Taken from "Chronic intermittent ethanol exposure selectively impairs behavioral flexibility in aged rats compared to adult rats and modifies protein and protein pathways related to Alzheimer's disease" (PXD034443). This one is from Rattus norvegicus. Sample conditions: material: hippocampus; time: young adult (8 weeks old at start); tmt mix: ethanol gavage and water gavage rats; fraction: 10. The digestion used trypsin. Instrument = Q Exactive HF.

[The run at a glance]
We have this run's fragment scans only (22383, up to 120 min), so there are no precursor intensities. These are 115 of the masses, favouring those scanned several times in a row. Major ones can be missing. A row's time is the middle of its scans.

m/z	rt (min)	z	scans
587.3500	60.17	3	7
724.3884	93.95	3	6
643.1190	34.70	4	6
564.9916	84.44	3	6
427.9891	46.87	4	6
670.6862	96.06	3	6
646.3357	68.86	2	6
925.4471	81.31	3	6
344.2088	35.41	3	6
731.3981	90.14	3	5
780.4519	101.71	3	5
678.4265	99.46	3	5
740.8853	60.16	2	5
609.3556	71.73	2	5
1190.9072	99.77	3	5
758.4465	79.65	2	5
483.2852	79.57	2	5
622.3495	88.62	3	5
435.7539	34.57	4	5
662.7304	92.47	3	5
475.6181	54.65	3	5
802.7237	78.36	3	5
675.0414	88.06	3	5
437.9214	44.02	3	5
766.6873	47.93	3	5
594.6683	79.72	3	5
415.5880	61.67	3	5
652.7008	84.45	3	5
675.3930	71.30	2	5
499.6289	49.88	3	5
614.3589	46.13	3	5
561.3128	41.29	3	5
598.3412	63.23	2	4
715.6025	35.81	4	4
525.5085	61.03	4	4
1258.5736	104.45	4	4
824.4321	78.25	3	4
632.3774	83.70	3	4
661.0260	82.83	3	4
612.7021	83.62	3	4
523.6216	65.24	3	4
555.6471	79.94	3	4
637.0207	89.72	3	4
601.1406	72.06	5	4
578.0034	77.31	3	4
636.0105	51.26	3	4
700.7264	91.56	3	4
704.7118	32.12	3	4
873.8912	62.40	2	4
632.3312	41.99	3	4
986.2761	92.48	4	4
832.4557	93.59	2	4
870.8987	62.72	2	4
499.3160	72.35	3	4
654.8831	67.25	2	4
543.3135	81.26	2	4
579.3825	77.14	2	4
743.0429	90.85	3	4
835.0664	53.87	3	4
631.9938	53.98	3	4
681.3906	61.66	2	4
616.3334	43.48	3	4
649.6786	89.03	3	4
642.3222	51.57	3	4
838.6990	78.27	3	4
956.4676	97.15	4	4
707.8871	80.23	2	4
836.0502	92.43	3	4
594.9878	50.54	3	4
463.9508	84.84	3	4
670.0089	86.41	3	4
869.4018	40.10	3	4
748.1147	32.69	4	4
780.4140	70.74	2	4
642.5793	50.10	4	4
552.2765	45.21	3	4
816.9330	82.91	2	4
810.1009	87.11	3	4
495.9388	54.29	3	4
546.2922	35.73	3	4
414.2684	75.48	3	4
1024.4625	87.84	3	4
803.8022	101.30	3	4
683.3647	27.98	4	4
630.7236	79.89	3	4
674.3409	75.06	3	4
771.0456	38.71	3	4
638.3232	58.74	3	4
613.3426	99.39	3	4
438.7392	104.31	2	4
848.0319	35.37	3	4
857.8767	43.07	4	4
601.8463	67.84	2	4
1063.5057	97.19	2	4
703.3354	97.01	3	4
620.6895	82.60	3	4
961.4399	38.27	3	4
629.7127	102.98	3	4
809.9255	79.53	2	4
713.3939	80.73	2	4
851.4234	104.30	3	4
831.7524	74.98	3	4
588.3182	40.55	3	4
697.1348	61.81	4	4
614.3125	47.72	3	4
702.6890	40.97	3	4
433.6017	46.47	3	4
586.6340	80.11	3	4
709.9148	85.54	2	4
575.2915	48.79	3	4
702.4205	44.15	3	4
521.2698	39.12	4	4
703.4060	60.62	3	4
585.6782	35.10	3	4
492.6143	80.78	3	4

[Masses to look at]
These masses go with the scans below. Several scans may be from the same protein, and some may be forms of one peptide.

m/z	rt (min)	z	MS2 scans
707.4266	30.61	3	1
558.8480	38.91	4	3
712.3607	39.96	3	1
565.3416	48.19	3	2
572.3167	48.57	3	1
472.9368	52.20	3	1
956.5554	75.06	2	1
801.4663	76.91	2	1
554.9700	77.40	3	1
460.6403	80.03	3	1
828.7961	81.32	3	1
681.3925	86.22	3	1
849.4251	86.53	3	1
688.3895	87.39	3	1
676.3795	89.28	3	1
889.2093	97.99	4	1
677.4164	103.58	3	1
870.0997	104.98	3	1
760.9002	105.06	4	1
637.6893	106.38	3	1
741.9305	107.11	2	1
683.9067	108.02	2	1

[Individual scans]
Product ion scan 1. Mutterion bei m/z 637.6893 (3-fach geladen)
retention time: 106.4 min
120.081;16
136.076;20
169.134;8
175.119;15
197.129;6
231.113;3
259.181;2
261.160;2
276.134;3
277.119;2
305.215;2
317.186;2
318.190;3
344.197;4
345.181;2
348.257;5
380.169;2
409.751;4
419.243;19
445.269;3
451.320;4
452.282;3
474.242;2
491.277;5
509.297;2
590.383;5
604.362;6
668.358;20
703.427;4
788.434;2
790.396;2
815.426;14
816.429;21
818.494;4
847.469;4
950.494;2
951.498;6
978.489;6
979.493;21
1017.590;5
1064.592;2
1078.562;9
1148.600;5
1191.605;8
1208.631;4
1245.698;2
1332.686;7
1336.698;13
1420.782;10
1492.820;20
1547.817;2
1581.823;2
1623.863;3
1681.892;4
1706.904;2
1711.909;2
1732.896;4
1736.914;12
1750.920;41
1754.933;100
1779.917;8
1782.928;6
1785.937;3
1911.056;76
Matched peaks: 175.119 (y1); 305.215 (tag ion); 419.243 (y3); 491.277 (b2); 604.362 (b3); 703.427 (b4); 847.469 (y7); 1064.592 (b7); 1191.605 (y10-NH3); 1208.631 (y10); 1420.782 (y12); 1492.820 (b11); 1623.863 (b12); 1911.056 (precursor)
Hits:
1) (+304.21)-GELVPLETVLDMLR, carrying a sodium ion in place of a proton (+21.982 Da) at an undetermined site - high, 90%

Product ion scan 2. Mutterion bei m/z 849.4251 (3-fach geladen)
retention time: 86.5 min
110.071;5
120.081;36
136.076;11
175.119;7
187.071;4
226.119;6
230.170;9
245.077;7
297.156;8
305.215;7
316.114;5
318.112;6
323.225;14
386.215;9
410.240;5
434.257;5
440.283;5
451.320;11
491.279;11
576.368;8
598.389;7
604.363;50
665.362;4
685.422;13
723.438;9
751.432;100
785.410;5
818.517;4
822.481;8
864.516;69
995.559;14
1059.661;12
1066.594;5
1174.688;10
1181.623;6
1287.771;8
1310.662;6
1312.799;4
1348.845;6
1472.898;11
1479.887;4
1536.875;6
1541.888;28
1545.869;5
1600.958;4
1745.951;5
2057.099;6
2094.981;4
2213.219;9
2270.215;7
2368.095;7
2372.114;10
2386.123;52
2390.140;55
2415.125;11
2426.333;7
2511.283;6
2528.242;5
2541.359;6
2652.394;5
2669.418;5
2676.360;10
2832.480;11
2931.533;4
Matched peaks: -
Hits: unidentified

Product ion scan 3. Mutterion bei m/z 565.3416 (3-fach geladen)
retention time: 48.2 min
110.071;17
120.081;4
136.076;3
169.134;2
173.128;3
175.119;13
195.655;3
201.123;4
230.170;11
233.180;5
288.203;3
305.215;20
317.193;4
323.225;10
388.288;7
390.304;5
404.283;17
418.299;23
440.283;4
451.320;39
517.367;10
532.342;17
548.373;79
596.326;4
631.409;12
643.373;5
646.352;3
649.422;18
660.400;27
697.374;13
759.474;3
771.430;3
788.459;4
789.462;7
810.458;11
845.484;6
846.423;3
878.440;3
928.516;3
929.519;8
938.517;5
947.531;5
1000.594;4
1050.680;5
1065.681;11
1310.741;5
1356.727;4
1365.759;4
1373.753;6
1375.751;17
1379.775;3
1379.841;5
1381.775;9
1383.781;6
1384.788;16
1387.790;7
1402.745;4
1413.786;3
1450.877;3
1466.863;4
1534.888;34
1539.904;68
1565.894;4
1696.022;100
Matched peaks: 305.215 (tag ion); 390.304 (a1); 418.299 (b1); 451.320 (y1); 532.342 (b2); 548.373 (y2); 631.409 (y3-H2O); 643.373 (b3-NH3); 649.422 (y3); 660.400 (b3); 771.430 (b4-NH3); 788.459 (b4); 845.484 (b5); 928.516 (b6-H2O)
Hits:
1) (+304.21)-LNQQGTVTPK(+304.21) - very high, 99%

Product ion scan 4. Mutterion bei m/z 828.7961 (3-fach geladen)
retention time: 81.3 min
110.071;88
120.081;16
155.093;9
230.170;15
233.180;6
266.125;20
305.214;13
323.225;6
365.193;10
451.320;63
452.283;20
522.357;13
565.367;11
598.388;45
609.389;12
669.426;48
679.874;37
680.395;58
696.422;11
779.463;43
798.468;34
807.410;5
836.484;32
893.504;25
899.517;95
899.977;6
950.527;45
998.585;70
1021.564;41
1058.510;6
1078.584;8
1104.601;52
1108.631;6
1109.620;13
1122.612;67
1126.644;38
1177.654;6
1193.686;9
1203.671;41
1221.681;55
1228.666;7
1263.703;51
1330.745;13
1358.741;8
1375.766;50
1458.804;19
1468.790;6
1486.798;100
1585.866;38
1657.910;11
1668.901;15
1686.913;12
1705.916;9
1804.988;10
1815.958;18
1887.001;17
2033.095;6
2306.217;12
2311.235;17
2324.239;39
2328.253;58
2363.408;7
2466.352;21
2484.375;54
Matched peaks: 110.071 (imm H); 120.081 (imm F); 266.125 (internal HQ); 305.214 (tag ion); 365.193 (internal VHQ); 451.320 (y1); 452.283 (b1); 565.367 (b2); 598.388 (y2); 669.426 (y3); 679.874 (b11++); 680.395 (b3); 779.463 (b4); 798.468 (y4); 836.484 (b5); 893.504 (b6); 899.517 (y5); 899.977 (b15-NH3++); 950.527 (b7); 998.585 (y6); 1021.564 (b8); 1104.601 (b9-H2O); 1108.631 (y7-H2O); 1109.620 (y7-NH3); 1122.612 (b9); 1126.644 (y7); 1193.686 (a10); 1203.671 (b10-H2O); 1221.681 (b10); 1263.703 (y8); 1330.745 (a11); 1358.741 (b11); 1458.804 (a12); 1468.790 (b12-H2O); 1486.798 (b12); 1585.866 (b13); 1668.901 (b14-H2O); 1686.913 (b14); 1705.916 (y14); 1804.988 (y15); 1815.958 (b15); 1887.001 (b16); 2033.095 (y17); 2484.375 (precursor)
Hits:
1) (+304.21)-FLDVGGGATVHQVTEAFK(+304.21) - very high, 99%

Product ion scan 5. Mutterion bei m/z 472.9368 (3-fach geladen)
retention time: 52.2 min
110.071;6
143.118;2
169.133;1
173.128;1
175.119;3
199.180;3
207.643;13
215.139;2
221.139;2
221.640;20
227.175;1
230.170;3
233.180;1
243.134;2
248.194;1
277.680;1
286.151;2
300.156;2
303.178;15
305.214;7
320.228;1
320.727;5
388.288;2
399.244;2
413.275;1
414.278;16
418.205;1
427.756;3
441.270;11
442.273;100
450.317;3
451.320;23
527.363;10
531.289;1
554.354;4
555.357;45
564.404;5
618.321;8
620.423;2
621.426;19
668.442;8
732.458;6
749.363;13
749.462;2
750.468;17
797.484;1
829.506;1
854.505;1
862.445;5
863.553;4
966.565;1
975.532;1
Matched peaks: 110.071 (imm H); 175.119 (y1); 199.180 (internal LL-CO); 221.640 (b1++); 227.175 (internal LL); 286.151 (y2-NH3); 303.178 (y2); 305.214 (tag ion); 414.278 (a1); 418.205 (y3); 442.273 (b1); 527.363 (a2); 531.289 (y4); 555.357 (b2); 618.321 (y5); 668.442 (b3); 749.363 (y6); 862.445 (y7); 975.532 (y8)
Hits:
1) (+304.21)-HLLMSIDQR - very high, 99%
Likely co-fragmented peptide: (+304.21)-HIIEGLK(+304.21) [z=3] - 451.320 (y1); 564.404 (y2); 621.426 (y3); 750.468 (y4); 797.484 (b4); 854.505 (b5); 863.553 (y5)

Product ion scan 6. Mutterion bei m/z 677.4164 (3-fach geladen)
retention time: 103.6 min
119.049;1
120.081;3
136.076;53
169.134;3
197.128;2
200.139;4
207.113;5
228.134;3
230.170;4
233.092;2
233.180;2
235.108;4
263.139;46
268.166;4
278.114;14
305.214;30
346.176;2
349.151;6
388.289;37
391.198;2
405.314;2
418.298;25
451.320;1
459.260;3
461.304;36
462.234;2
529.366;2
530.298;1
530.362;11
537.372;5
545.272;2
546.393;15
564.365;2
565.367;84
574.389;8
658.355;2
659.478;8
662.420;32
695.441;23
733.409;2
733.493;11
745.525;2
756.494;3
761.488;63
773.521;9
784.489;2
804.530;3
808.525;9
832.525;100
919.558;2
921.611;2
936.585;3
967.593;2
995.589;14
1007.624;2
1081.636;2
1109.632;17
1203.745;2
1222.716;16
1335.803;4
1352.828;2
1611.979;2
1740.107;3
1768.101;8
Matched peaks: 120.081 (imm F); 136.076 (imm Y); 169.134 (internal PV-CO); 197.128 (internal PV); 200.139 (internal NL-CO); 207.113 (internal AY-CO); 228.134 (internal NL); 235.108 (internal AY); 263.139 (y2); 268.166 (internal PVA); 278.114 (internal YN); 305.214 (tag ion); 349.151 (internal AYN); 391.198 (internal YNL); 418.298 (b1); 461.304 (y5++); 462.234 (internal AYNL); 530.362 (internal K(+304.21)P); 537.372 (a2); 545.272 (internal PVAYN); 546.393 (internal IK(+304.21)); 565.367 (b2); 658.355 (internal PVAYNL); 659.478 (internal LIK(+304.21)); 662.420 (b3); 695.441 (y3); 733.493 (a4); 761.488 (b4); 773.521 (internal NLIK(+304.21)); 804.530 (a5); 808.525 (y4); 832.525 (b5); 921.611 (y5); 967.593 (a6); 995.589 (b6); 1081.636 (a7); 1109.632 (b7); 1222.716 (b8); 1335.803 (b9); 1740.107 (a10); 1768.101 (b10)
Hits:
1) (+304.21)-LFPVAYNLIK(+304.21)PF - very high, 99%

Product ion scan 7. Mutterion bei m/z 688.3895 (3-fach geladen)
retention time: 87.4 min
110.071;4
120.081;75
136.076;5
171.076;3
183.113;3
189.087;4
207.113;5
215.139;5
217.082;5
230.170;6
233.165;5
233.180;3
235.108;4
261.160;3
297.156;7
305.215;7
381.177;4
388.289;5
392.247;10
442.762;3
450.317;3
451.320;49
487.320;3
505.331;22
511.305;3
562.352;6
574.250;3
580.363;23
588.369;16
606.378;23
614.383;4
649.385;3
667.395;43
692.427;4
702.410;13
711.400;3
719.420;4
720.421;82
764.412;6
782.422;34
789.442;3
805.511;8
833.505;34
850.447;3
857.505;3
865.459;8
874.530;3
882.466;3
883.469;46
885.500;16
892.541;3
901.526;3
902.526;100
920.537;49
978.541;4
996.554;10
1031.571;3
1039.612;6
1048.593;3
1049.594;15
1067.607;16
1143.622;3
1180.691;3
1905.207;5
Matched peaks: 120.081 (imm F); 189.087 (internal TD-CO); 207.113 (internal SF-CO); 215.139 (internal LT); 217.082 (internal TD); 233.165 (internal FL-CO); 235.108 (internal SF); 261.160 (internal FL); 305.215 (tag ion); 392.247 (b1); 451.320 (y1); 487.320 (b2-H2O); 505.331 (b2); 562.352 (y2-H2O); 580.363 (y2); 588.369 (b3-H2O); 606.378 (b3); 649.385 (y3-H2O); 667.395 (y3); 692.427 (a4); 702.410 (b4-H2O); 720.421 (b4); 764.412 (y4-H2O); 782.422 (y4); 805.511 (a5); 833.505 (b5); 865.459 (y5-H2O); 883.469 (y5); 892.541 (a6); 902.526 (b6-H2O); 920.537 (b6); 978.541 (y6-H2O); 996.554 (y6); 1039.612 (a7); 1049.594 (b7-H2O); 1067.607 (b7); 1143.622 (y7); 1180.691 (b8)
Hits:
1) (+304.21)-SLTNLSFLTDSEK(+304.21) - very high, 99%

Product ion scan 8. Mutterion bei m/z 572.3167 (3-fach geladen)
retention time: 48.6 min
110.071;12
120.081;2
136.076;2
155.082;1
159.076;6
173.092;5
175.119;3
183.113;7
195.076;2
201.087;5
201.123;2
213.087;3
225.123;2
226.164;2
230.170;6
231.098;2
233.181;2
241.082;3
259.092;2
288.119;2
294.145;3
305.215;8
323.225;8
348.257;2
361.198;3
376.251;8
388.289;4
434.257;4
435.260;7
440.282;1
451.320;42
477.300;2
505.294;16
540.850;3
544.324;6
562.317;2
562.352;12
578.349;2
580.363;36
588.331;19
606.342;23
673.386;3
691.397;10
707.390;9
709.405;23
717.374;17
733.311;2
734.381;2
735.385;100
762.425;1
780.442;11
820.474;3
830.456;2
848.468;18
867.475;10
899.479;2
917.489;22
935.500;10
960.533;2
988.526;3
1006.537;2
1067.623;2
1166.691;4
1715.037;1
Matched peaks: 159.076 (internal SA); 173.092 (internal AE-CO); 183.113 (internal LS-H2O); 201.087 (internal AE); 201.123 (internal LS); 213.087 (internal ET-H2O); 226.164 (y1++); 231.098 (internal ET); 241.082 (internal EE-H2O); 259.092 (internal EE); 288.119 (internal SAE); 305.215 (tag ion); 348.257 (a1); 376.251 (b1); 451.320 (y1); 477.300 (a2); 505.294 (b2); 562.352 (y2-H2O); 578.349 (a3); 580.363 (y2); 588.331 (b3-H2O); 606.342 (b3); 691.397 (y3-H2O); 707.390 (a4); 709.405 (y3); 717.374 (b4-H2O); 735.385 (b4); 762.425 (y4-H2O); 780.442 (y4); 820.474 (a5); 830.456 (b5-H2O); 848.468 (b5); 867.475 (y5); 917.489 (b6-H2O); 935.500 (b6); 988.526 (b7-H2O); 1006.537 (b7)
Hits:
1) (+304.21)-AETELSAEEK(+304.21) - very high, 99%

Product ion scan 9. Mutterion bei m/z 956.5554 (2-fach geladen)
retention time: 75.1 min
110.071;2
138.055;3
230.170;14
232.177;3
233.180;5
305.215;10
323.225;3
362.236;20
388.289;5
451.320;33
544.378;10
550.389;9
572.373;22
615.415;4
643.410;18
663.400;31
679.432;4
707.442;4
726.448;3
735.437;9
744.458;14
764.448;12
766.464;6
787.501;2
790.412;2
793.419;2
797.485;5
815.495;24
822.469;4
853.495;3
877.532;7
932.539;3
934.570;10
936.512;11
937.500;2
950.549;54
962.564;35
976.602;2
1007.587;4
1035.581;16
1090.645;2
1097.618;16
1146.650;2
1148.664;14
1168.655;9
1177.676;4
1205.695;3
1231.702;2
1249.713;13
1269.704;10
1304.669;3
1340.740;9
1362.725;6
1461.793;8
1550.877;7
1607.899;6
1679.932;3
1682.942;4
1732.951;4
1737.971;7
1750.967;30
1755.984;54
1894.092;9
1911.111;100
Matched peaks: 305.215 (tag ion); 362.236 (b1); 451.320 (y1); 544.378 (a3); 550.389 (y2); 572.373 (b3); 615.415 (a4); 643.410 (b4); 679.432 (y3); 726.448 (b5-H2O); 744.458 (b5); 766.464 (y4); 787.501 (a6); 797.485 (b6-H2O); 815.495 (b6); 853.495 (y5); 932.539 (y6-H2O); 934.570 (a7); 950.549 (y6); 962.564 (b7); 1097.618 (y7); 1146.650 (b9); 1168.655 (y8); 1269.704 (y9); 1340.740 (y10); 1362.725 (b11); 1461.793 (b12); 1550.877 (y12)
Hits:
1) (+304.21)-GPLATAFPSSEVK(+304.21) - very high, 99%

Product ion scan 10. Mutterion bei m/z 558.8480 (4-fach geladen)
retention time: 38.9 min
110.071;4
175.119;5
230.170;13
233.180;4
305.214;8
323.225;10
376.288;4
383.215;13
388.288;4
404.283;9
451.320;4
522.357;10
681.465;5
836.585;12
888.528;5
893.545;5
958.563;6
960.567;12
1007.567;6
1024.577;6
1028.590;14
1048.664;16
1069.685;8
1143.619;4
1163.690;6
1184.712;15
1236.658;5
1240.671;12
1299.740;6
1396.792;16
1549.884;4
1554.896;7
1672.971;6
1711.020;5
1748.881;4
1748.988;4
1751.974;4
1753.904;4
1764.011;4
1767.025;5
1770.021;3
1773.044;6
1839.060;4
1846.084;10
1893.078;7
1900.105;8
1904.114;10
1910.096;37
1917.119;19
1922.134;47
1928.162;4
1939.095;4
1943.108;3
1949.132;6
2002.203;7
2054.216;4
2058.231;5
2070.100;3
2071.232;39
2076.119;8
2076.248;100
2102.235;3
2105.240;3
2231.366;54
Matched peaks: 305.214 (tag ion); 376.288 (a1); 404.283 (b1); 451.320 (y1); 522.357 (y2); 836.585 (b2); 1048.664 (b4); 1069.685 (y4); 1163.690 (b5); 1184.712 (y5); 1299.740 (y6); 1396.792 (y7); 1711.020 (b7)
Hits:
1) (+304.21)-VK(+304.21)PN(+0.98)DK(+304.21)DAK(+304.21) - very high, 99%

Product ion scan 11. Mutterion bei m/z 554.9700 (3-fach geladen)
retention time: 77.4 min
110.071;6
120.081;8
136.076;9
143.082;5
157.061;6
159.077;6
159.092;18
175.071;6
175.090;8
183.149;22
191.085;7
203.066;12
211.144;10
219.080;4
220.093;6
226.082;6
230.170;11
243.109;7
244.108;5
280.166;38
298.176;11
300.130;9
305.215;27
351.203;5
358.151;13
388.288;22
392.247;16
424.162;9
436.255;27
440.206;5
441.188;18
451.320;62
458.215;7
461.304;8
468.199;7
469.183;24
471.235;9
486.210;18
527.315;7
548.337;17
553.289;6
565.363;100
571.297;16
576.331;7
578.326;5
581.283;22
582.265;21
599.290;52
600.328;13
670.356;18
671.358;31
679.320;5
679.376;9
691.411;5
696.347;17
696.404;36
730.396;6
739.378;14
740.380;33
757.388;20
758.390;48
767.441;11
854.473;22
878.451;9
Matched peaks: 159.077 (internal SA); 159.092 (imm W); 183.149 (internal LP-CO); 211.144 (internal LP); 226.082 (b2-NH3); 243.109 (b2); 244.108 (internal GW); 280.166 (internal PIS-H2O); 298.176 (internal PIS); 300.130 (b3); 305.215 (tag ion); 358.151 (internal NGW); 451.320 (y1); 458.215 (a4); 468.199 (b4-H2O); 469.183 (b4-NH3); 471.235 (internal NGWL); 486.210 (b4); 548.337 (y2-NH3); 565.363 (y2); 571.297 (a5); 581.283 (b5-H2O); 582.265 (b5-NH3); 599.290 (b5); 679.320 (b6-NH3); 679.376 (y3-NH3); 696.347 (b6); 696.404 (y3); 767.441 (y4); 854.473 (y5); 878.451 (b8-H2O)
Hits:
1) QNGWLPISAMNK(+304.21) - very high, 99%

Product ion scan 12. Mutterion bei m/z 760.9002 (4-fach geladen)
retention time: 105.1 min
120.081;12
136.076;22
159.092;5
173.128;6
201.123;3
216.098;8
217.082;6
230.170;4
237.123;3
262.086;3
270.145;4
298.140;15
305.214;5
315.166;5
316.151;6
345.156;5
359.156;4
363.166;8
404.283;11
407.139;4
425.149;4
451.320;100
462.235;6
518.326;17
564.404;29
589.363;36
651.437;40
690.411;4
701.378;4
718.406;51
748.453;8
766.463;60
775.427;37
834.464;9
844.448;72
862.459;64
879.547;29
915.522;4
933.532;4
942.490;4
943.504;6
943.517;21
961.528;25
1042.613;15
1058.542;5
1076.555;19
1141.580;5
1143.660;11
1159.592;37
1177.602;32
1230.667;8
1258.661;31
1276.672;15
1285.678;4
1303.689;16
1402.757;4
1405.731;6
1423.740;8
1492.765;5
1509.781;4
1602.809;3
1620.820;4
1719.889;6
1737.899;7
Matched peaks: 120.081 (imm F); 136.076 (imm Y); 173.128 (internal TV-CO); 201.123 (internal TV); 216.098 (internal SQ); 217.082 (internal DT); 262.086 (internal C(+57.02)T); 298.140 (internal VDT-H2O); 305.214 (tag ion); 315.166 (internal SQV); 316.151 (internal VDT); 345.156 (internal FSQ-H2O); 359.156 (internal GSVD); 363.166 (internal FSQ); 404.283 (b1); 407.139 (internal C(+57.02)TY-H2O); 425.149 (internal C(+57.02)TY); 451.320 (y1); 462.235 (internal VFSQ); 518.326 (b2); 564.404 (y2); 589.363 (b3); 651.437 (y3); 690.411 (a4); 701.378 (b4-NH3); 718.406 (b4); 748.453 (y4-H2O); 766.463 (y4); 775.427 (b5); 834.464 (a6); 844.448 (b6-H2O); 862.459 (b6); 879.547 (y5); 933.532 (a7); 943.517 (b7-H2O); 961.528 (b7); 1042.613 (y6); 1058.542 (b8-H2O); 1076.555 (b8); 1143.660 (y7); 1159.592 (b9-H2O); 1177.602 (b9); 1258.661 (b10-H2O); 1276.672 (b10); 1285.678 (y8-H2O); 1303.689 (y8); 1402.757 (y9); 1405.731 (b11-H2O); 1423.740 (b11); 1492.765 (b12-H2O); 1620.820 (b13-H2O); 1719.889 (b14-H2O); 1737.899 (b14)
Hits:
1) (+304.21)-VNAEGSVDTVFSQVC(+57.02)TYLDSLK(+304.21) - very high, 99%

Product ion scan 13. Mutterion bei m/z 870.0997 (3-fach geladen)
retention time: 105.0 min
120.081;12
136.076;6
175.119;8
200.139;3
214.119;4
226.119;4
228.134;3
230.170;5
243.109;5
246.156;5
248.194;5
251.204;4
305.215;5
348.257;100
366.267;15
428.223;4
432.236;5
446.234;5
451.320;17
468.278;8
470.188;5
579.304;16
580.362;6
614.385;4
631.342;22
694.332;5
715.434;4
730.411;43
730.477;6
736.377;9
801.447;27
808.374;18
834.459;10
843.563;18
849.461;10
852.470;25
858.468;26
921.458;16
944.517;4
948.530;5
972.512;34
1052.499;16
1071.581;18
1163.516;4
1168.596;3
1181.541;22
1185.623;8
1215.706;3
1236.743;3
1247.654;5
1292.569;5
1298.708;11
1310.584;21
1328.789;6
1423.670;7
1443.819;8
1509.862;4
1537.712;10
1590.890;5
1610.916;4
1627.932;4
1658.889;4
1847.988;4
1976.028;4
Matched peaks: 120.081 (imm F); 136.076 (imm Y); 175.119 (y1); 200.139 (internal NL-CO); 214.119 (internal NV); 228.134 (internal NL); 243.109 (internal AGN); 246.156 (y2); 305.215 (tag ion); 432.236 (y3); 468.278 (b1); 579.304 (y4); 631.342 (b2); 694.332 (y5); 730.411 (b3); 801.447 (b4); 808.374 (y6); 858.468 (b5); 921.458 (y7); 944.517 (a6); 972.512 (b6); 1052.499 (y8); 1071.581 (b7); 1168.596 (b8-NH3); 1181.541 (y9); 1185.623 (b8); 1292.569 (y10-H2O); 1298.708 (b9); 1310.584 (y10); 1423.670 (y11); 1537.712 (y12)
Hits:
1) (+304.21)-YYVAGNVNLEEMLNDFWAR - very high, 99%

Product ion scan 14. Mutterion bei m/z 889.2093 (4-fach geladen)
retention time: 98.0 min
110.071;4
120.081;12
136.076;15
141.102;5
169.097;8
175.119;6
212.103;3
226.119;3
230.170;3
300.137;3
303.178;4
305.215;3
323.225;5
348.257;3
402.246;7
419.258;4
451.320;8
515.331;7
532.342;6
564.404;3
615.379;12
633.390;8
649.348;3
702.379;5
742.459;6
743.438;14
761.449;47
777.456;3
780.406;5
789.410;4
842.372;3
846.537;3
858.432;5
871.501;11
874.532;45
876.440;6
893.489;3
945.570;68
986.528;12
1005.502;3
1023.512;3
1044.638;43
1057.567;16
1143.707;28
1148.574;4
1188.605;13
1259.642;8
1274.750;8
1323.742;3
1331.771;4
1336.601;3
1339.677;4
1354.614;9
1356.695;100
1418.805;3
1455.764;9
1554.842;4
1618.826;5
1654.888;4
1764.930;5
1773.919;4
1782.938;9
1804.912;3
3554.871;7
Matched peaks: 136.076 (imm Y); 141.102 (internal PA-CO); 169.097 (internal PA); 175.119 (y1); 300.137 (internal PAM); 303.178 (y2); 305.215 (tag ion); 402.246 (y3); 419.258 (b1); 515.331 (y4); 532.342 (b2); 615.379 (b3-H2O); 633.390 (b3); 742.459 (y6); 743.438 (b4-H2O); 761.449 (b4); 846.537 (a5); 871.501 (y7); 874.532 (b5); 945.570 (b6); 986.528 (y8); 1044.638 (b7); 1057.567 (y9); 1143.707 (b8); 1188.605 (y10); 1259.642 (y11); 1274.750 (b9); 1331.771 (b10); 1339.677 (y12-NH3); 1356.695 (y12); 1418.805 (b11); 1455.764 (y13); 1618.826 (y14)
Hits:
1) (+304.21)-NITQIAVVMGSC(+57.02)TAGGAYVPAMADENIIVQR - very high, 99%

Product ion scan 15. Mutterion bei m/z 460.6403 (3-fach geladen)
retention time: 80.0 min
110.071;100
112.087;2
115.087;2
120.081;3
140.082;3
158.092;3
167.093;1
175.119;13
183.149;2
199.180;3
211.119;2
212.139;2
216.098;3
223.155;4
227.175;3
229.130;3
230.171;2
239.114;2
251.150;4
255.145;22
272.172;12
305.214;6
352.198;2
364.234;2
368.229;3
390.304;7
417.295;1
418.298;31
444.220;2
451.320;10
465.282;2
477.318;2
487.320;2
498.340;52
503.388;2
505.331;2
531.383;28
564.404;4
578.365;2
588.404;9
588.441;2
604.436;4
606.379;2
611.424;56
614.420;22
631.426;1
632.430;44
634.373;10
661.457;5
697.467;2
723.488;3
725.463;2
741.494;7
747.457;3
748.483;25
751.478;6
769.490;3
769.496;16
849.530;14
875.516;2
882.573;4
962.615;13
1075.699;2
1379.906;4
Matched peaks: 110.071 (imm H); 112.087 (imm R-NH3); 158.092 (y1-NH3); 175.119 (y1); 199.180 (internal LL-CO); 211.119 (internal TH-CO); 223.155 (internal HL-CO); 227.175 (internal LL); 239.114 (internal TH); 251.150 (internal HL); 255.145 (y2-NH3); 272.172 (y2); 305.214 (tag ion); 352.198 (internal LTH); 364.234 (internal HLL); 368.229 (y3-NH3); 390.304 (a1); 418.298 (b1); 465.282 (internal LTHL); 477.318 (internal HLLL); 498.340 (y4); 503.388 (a2); 531.383 (b2); 604.436 (a3); 611.424 (y5); 614.420 (b3-H2O); 632.430 (b3); 741.494 (a4); 748.483 (y6); 751.478 (b4-H2O); 769.490 (b4); 849.530 (y7); 882.573 (b5); 962.615 (y8); 1379.906 (precursor)
Hits:
1) (+304.21)-LLTHLLLPR - very high, 99%

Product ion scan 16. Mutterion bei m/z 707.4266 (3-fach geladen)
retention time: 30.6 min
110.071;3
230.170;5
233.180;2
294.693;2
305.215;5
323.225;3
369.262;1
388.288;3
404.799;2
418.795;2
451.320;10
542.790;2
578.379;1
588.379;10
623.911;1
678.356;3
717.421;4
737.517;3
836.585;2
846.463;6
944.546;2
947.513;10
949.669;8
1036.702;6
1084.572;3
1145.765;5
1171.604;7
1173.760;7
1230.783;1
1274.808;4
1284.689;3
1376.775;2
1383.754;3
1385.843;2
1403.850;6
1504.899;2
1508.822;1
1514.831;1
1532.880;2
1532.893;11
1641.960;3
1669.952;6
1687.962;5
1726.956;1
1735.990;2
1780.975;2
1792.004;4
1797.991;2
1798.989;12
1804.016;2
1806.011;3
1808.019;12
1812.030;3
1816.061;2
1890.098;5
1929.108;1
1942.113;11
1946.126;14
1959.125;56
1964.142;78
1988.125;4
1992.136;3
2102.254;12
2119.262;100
Matched peaks: 110.071 (imm H); 294.693 (y2++); 305.215 (tag ion); 369.262 (b1++); 418.795 (b2++); 451.320 (y1); 542.790 (y6++); 578.379 (b5-H2O++); 588.379 (y2); 717.421 (y3); 737.517 (b1); 836.585 (b2); 846.463 (y4); 947.513 (y5); 949.669 (b3); 1036.702 (b4); 1084.572 (y6); 1145.765 (a5); 1171.604 (y7); 1173.760 (b5); 1274.808 (b6); 1284.689 (y8); 1383.754 (y9); 1385.843 (b7-H2O); 1403.850 (b7); 1504.899 (a8); 1532.893 (b8); 1641.960 (a9); 1669.952 (b9)
Hits:
1) (+304.21)-K(+304.21)VLSHTEEHK(+304.21) - very high, 99%

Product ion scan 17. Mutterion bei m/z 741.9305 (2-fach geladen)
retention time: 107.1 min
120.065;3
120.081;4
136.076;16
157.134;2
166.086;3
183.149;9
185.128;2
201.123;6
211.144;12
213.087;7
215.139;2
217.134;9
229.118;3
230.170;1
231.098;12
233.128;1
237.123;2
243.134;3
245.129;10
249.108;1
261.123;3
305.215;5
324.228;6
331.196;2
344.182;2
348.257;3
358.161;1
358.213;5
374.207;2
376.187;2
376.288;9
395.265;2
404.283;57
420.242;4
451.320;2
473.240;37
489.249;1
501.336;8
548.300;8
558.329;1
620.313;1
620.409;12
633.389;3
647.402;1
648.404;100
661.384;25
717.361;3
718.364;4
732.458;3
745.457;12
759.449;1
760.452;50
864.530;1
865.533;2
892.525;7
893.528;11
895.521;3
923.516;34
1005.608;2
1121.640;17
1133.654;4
Matched peaks: 120.081 (imm F); 136.076 (imm Y); 166.086 (y1); 237.123 (y2); 305.215 (tag ion); 324.228 (internal PLL); 374.207 (internal YPL); 395.265 (internal PLLA); 420.242 (b1); 548.300 (b2); 633.389 (a3); 661.384 (b3); 732.458 (a4); 760.452 (b4); 895.521 (a5); 923.516 (b5); 1133.654 (b7)
Hits:
1) (+304.21)-DQLVYPLLAF - very high, 99%

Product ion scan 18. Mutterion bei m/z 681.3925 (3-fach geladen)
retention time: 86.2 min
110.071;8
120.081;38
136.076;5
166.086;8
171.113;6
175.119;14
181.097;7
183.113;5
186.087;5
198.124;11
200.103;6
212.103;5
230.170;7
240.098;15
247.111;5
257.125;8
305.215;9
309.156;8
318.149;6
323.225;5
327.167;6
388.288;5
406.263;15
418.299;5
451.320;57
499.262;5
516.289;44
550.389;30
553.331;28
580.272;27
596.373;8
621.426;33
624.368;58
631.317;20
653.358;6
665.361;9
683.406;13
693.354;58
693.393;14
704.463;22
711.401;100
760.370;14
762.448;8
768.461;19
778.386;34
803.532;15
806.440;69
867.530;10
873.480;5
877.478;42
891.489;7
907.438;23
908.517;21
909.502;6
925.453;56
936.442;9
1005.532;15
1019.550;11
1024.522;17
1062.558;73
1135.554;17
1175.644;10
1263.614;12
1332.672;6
Matched peaks: 257.125 (internal AQG); 305.215 (tag ion); 318.149 (internal VM(+15.99)A); 451.320 (y1); 550.389 (y2); 580.272 (b2); 621.426 (y3); 665.361 (a3); 693.354 (b3); 704.463 (y4-CH4SO); 768.461 (y4); 803.532 (y5-CH4SO); 806.440 (b4); 867.530 (y5); 877.478 (b5); 1005.532 (b6); 1062.558 (b7); 1175.644 (b8)
Hits:
1) (+304.21)-C(+57.02)DIIAQGIVM(+15.99)AVK(+304.21) - very high, 99%

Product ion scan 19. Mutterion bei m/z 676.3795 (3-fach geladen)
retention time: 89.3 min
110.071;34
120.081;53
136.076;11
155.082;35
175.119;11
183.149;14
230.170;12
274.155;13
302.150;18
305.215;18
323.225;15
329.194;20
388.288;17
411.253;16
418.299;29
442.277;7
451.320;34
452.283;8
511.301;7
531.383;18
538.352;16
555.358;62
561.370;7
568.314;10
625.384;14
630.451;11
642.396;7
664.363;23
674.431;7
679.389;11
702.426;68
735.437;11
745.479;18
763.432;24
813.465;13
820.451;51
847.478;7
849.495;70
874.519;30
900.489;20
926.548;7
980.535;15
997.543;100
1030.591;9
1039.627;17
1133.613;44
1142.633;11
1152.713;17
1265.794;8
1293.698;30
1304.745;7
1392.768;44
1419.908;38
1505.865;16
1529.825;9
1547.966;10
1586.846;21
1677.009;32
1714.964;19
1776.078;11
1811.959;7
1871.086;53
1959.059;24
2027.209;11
Matched peaks: 120.081 (imm F); 175.119 (y1); 305.215 (tag ion); 329.194 (y3); 442.277 (y4); 452.283 (b1); 555.358 (y5); 642.396 (y6); 664.363 (b3); 735.437 (a4); 763.432 (b4); 820.451 (b5); 900.489 (y9); 997.543 (y10); 1030.591 (b7)
Hits:
1) (+304.21)-FDPVGPLPGSNSLLPGR - very high, 99%
Likely co-fragmented peptide: (+304.21)-IIVDELK(+304.21)QEVISTSSK(+304.21) [z=4] - 451.320 (y1); 531.383 (b2); 538.352 (y2); 625.384 (y3); 630.451 (b3); 745.479 (b4); 813.465 (y5); 874.519 (b5); 926.548 (y6); 1419.908 (b7); 1547.966 (b8); 1677.009 (b9); 1776.078 (b10)

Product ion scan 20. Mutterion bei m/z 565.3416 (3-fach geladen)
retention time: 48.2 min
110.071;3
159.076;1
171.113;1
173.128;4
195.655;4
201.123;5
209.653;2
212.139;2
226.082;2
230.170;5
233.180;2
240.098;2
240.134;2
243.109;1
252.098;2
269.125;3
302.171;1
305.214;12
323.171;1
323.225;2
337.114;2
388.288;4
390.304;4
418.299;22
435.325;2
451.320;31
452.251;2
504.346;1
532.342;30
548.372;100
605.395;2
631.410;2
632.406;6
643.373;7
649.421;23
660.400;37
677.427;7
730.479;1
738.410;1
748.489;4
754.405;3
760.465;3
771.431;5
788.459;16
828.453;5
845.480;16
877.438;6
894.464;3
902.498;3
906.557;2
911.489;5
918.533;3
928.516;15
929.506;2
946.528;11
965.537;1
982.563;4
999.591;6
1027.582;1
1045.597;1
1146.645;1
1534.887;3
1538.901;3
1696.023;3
Same precursor as scan 3 and at about the same time. Recurring here: scan 3's b1, b2, b3, b4, b5, y1, y2 and y3.
Matched peaks: 159.076 (internal GT); 173.128 (internal TV-CO); 201.123 (internal TV); 243.109 (internal NQ); 302.171 (internal TVT); 305.214 (tag ion); 390.304 (a1); 418.299 (b1); 451.320 (y1); 504.346 (a2); 532.342 (b2); 548.372 (y2); 631.410 (y3-H2O); 632.406 (a3); 643.373 (b3-NH3); 649.421 (y3); 660.400 (b3); 730.479 (y4-H2O); 748.489 (y4); 760.465 (a4); 771.431 (b4-NH3); 788.459 (b4); 828.453 (b5-NH3); 845.480 (b5); 906.557 (y6); 918.533 (a6); 928.516 (b6-H2O); 929.506 (b6-NH3); 946.528 (b6); 1027.582 (b7-H2O); 1045.597 (b7); 1146.645 (b8)
Hits:
1) (+304.21)-LNQQGTVTPK(+304.21) - very high, 99%

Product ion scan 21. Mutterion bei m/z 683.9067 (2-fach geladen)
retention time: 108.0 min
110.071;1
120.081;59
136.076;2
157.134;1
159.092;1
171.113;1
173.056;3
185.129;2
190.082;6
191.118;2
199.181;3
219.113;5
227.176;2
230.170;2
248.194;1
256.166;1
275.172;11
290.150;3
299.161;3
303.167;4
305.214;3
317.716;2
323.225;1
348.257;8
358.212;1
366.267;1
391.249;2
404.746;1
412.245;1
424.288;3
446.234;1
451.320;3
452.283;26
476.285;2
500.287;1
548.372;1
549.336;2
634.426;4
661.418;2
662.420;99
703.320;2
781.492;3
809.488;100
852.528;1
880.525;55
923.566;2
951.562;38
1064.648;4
Matched peaks: 120.081 (imm F); 157.134 (internal AL-CO); 171.113 (internal LG); 173.056 (y2-NH3); 185.129 (internal AL); 190.082 (y2); 191.118 (internal FA-CO); 199.181 (internal LL-CO); 219.113 (internal FA); 227.176 (internal LL); 256.166 (internal AAL); 290.150 (internal FAA); 303.167 (y3); 305.214 (tag ion); 358.212 (internal PIF); 424.288 (a1); 452.283 (b1); 500.287 (internal PIFAA); 549.336 (b2); 634.426 (a3); 662.420 (b3); 781.492 (a4); 809.488 (b4); 852.528 (a5); 880.525 (b5); 923.566 (a6); 951.562 (b6); 1064.648 (b7)
Hits:
1) (+304.21)-FPIFAALLGN - very high, 99%

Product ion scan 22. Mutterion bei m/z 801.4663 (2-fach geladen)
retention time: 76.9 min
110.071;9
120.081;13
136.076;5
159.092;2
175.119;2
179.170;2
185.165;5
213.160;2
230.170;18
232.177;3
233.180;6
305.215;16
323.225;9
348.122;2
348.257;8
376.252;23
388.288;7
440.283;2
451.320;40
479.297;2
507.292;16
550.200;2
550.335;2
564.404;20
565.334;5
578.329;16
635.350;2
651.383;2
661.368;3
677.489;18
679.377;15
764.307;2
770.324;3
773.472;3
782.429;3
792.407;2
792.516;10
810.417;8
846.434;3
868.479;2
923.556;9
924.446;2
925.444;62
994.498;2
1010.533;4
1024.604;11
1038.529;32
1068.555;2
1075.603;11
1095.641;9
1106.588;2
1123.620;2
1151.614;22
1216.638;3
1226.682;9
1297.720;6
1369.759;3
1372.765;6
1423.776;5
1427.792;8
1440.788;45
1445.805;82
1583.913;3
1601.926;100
Matched peaks: 305.215 (tag ion); 348.122 (internal TMD); 348.257 (a1); 376.252 (b1); 451.320 (y1); 479.297 (a2); 507.292 (b2); 550.335 (a3); 564.404 (y2); 578.329 (b3); 651.383 (a4); 661.368 (b4-H2O); 677.489 (y3); 679.377 (b4); 792.407 (b5-H2O); 792.516 (y4); 810.417 (b5); 923.556 (y5); 925.444 (b6); 1010.533 (a7); 1024.604 (y6); 1038.529 (b7); 1095.641 (y7); 1123.620 (a8); 1151.614 (b8); 1226.682 (y8); 1601.926 (precursor)
Hits:
1) (+304.21)-AMATMDIIK(+304.21) - very high, 99%

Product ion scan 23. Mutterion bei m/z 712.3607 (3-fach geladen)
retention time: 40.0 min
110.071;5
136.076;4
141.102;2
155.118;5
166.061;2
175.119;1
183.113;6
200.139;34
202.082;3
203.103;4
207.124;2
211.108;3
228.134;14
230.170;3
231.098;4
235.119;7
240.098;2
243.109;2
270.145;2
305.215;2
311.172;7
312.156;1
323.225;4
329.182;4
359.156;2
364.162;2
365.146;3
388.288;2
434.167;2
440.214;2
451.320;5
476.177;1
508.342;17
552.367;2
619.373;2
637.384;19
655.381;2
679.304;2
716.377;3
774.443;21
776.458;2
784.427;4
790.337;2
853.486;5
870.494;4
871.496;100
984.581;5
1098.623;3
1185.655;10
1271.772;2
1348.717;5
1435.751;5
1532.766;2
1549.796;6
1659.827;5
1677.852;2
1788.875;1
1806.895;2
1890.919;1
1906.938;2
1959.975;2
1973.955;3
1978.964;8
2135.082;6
Matched peaks: 110.071 (imm H); 136.076 (imm Y); 200.139 (a2); 202.082 (internal NS); 203.103 (internal TE-CO); 207.124 (internal PH-CO); 211.108 (b2-NH3); 228.134 (b2); 231.098 (internal TE); 235.119 (internal PH); 243.109 (internal QN); 305.215 (tag ion); 311.172 (b3-H2O); 312.156 (b3-NH3); 329.182 (b3); 359.156 (internal TEQ); 364.162 (internal PHE); 365.146 (internal NSY); 440.214 (b4-H2O); 451.320 (y1); 508.342 (y2); 619.373 (y3-H2O); 637.384 (y3); 774.443 (y4); 853.486 (y5-H2O); 871.496 (y5); 984.581 (y6); 1098.623 (y7); 1185.655 (y8); 1348.717 (y9); 1435.751 (y10); 1532.766 (y11-NH3); 1549.796 (y11); 1677.852 (y12); 1788.875 (y13-H2O); 1806.895 (y13); 1890.919 (y14-NH3); 2135.082 (precursor)
Hits:
1) NLTEQNSYSNIPHEGK(+304.21) - very high, 99%

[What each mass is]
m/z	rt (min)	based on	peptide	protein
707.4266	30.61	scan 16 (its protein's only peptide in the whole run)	(+304.21)-K(+304.21)VLSHTEEHK(+304.21)	Very-long-chain (3R)-3-hydroxyacyl-CoA dehydratase (A6IRH5) (rests on one peptide)
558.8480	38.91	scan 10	(+304.21)-VK(+304.21)PN(+0.98)DK(+304.21)DAK(+304.21)	Ppp5c
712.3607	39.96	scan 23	NLTEQNSYSNIPHEGK(+304.21)	Fam120a
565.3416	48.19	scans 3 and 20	(+304.21)-LNQQGTVTPK(+304.21)	Sec14l2
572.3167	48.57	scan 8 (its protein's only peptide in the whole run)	(+304.21)-AETELSAEEK(+304.21)	Trpc5 (rests on one peptide)
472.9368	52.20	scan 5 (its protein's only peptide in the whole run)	(+304.21)-HLLMSIDQR	Mrps15 (rests on one peptide)
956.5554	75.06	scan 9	(+304.21)-GPLATAFPSSEVK(+304.21)	Zw10
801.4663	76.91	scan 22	(+304.21)-AMATMDIIK(+304.21)	Sucla2
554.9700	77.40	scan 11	QNGWLPISAMNK(+304.21)	Ndufv2
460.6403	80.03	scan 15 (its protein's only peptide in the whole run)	(+304.21)-LLTHLLLPR	Dhrs13 (rests on one peptide)
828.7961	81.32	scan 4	(+304.21)-FLDVGGGATVHQVTEAFK(+304.21)	Sucla2
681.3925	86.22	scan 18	(+304.21)-C(+57.02)DIIAQGIVM(+15.99)AVK(+304.21)	Sucla2
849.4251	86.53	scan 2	unlabelled	-
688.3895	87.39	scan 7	(+304.21)-SLTNLSFLTDSEK(+304.21)	Nav1
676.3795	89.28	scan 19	(+304.21)-FDPVGPLPGSNSLLPGR	Fbxo7
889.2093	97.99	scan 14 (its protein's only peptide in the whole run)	(+304.21)-NITQIAVVMGSC(+57.02)TAGGAYVPAMADENIIVQR	Mccc2 (rests on one peptide)
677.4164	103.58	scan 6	(+304.21)-LFPVAYNLIK(+304.21)PF	Sec14l2
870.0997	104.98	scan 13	(+304.21)-YYVAGNVNLEEMLNDFWAR	Gpc4
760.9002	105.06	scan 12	(+304.21)-VNAEGSVDTVFSQVC(+57.02)TYLDSLK(+304.21)	Ak1
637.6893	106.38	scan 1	(+304.21)-GELVPLETVLDMLR, carrying a sodium ion in place of a proton (+21.982 Da) at an undetermined site	Ak1
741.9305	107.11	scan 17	(+304.21)-DQLVYPLLAF	Fbxo7
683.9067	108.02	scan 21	(+304.21)-FPIFAALLGN	Fam120a

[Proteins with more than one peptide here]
- Scans 1 and 12: 2 peptides of Adenylate kinase isoenzyme 1 (Ak1, P39069). These scans cover residues 64-77 and 173-194 of its 194 residues.
- Scans 3, 6 and 20: 2 peptides of SEC14-like 2 (S. cerevisiae) (Sec14l2, Q5EBD0). These scans cover residues 197-208 and 394-403 of its 403 residues.
- Scans 4, 18 and 22: 3 peptides of Succinate--CoA ligase [ADP-forming] subunit beta, mitochondrial (Sucla2, F1LM47). These scans cover residues 313-321, 330-347 and 369-381 of its 448 residues.
- Scans 17 and 19: 2 peptides of F-box only protein 7 (Fbxo7, Q68FS3). These scans cover residues 310-319 and 482-498 of its 522 residues.
- Scans 21 and 23: 2 peptides of Family with sequence similarity 120 member A (Fam120a, D4AB03). These scans cover residues 233-242 and 409-424 of its 1116 residues.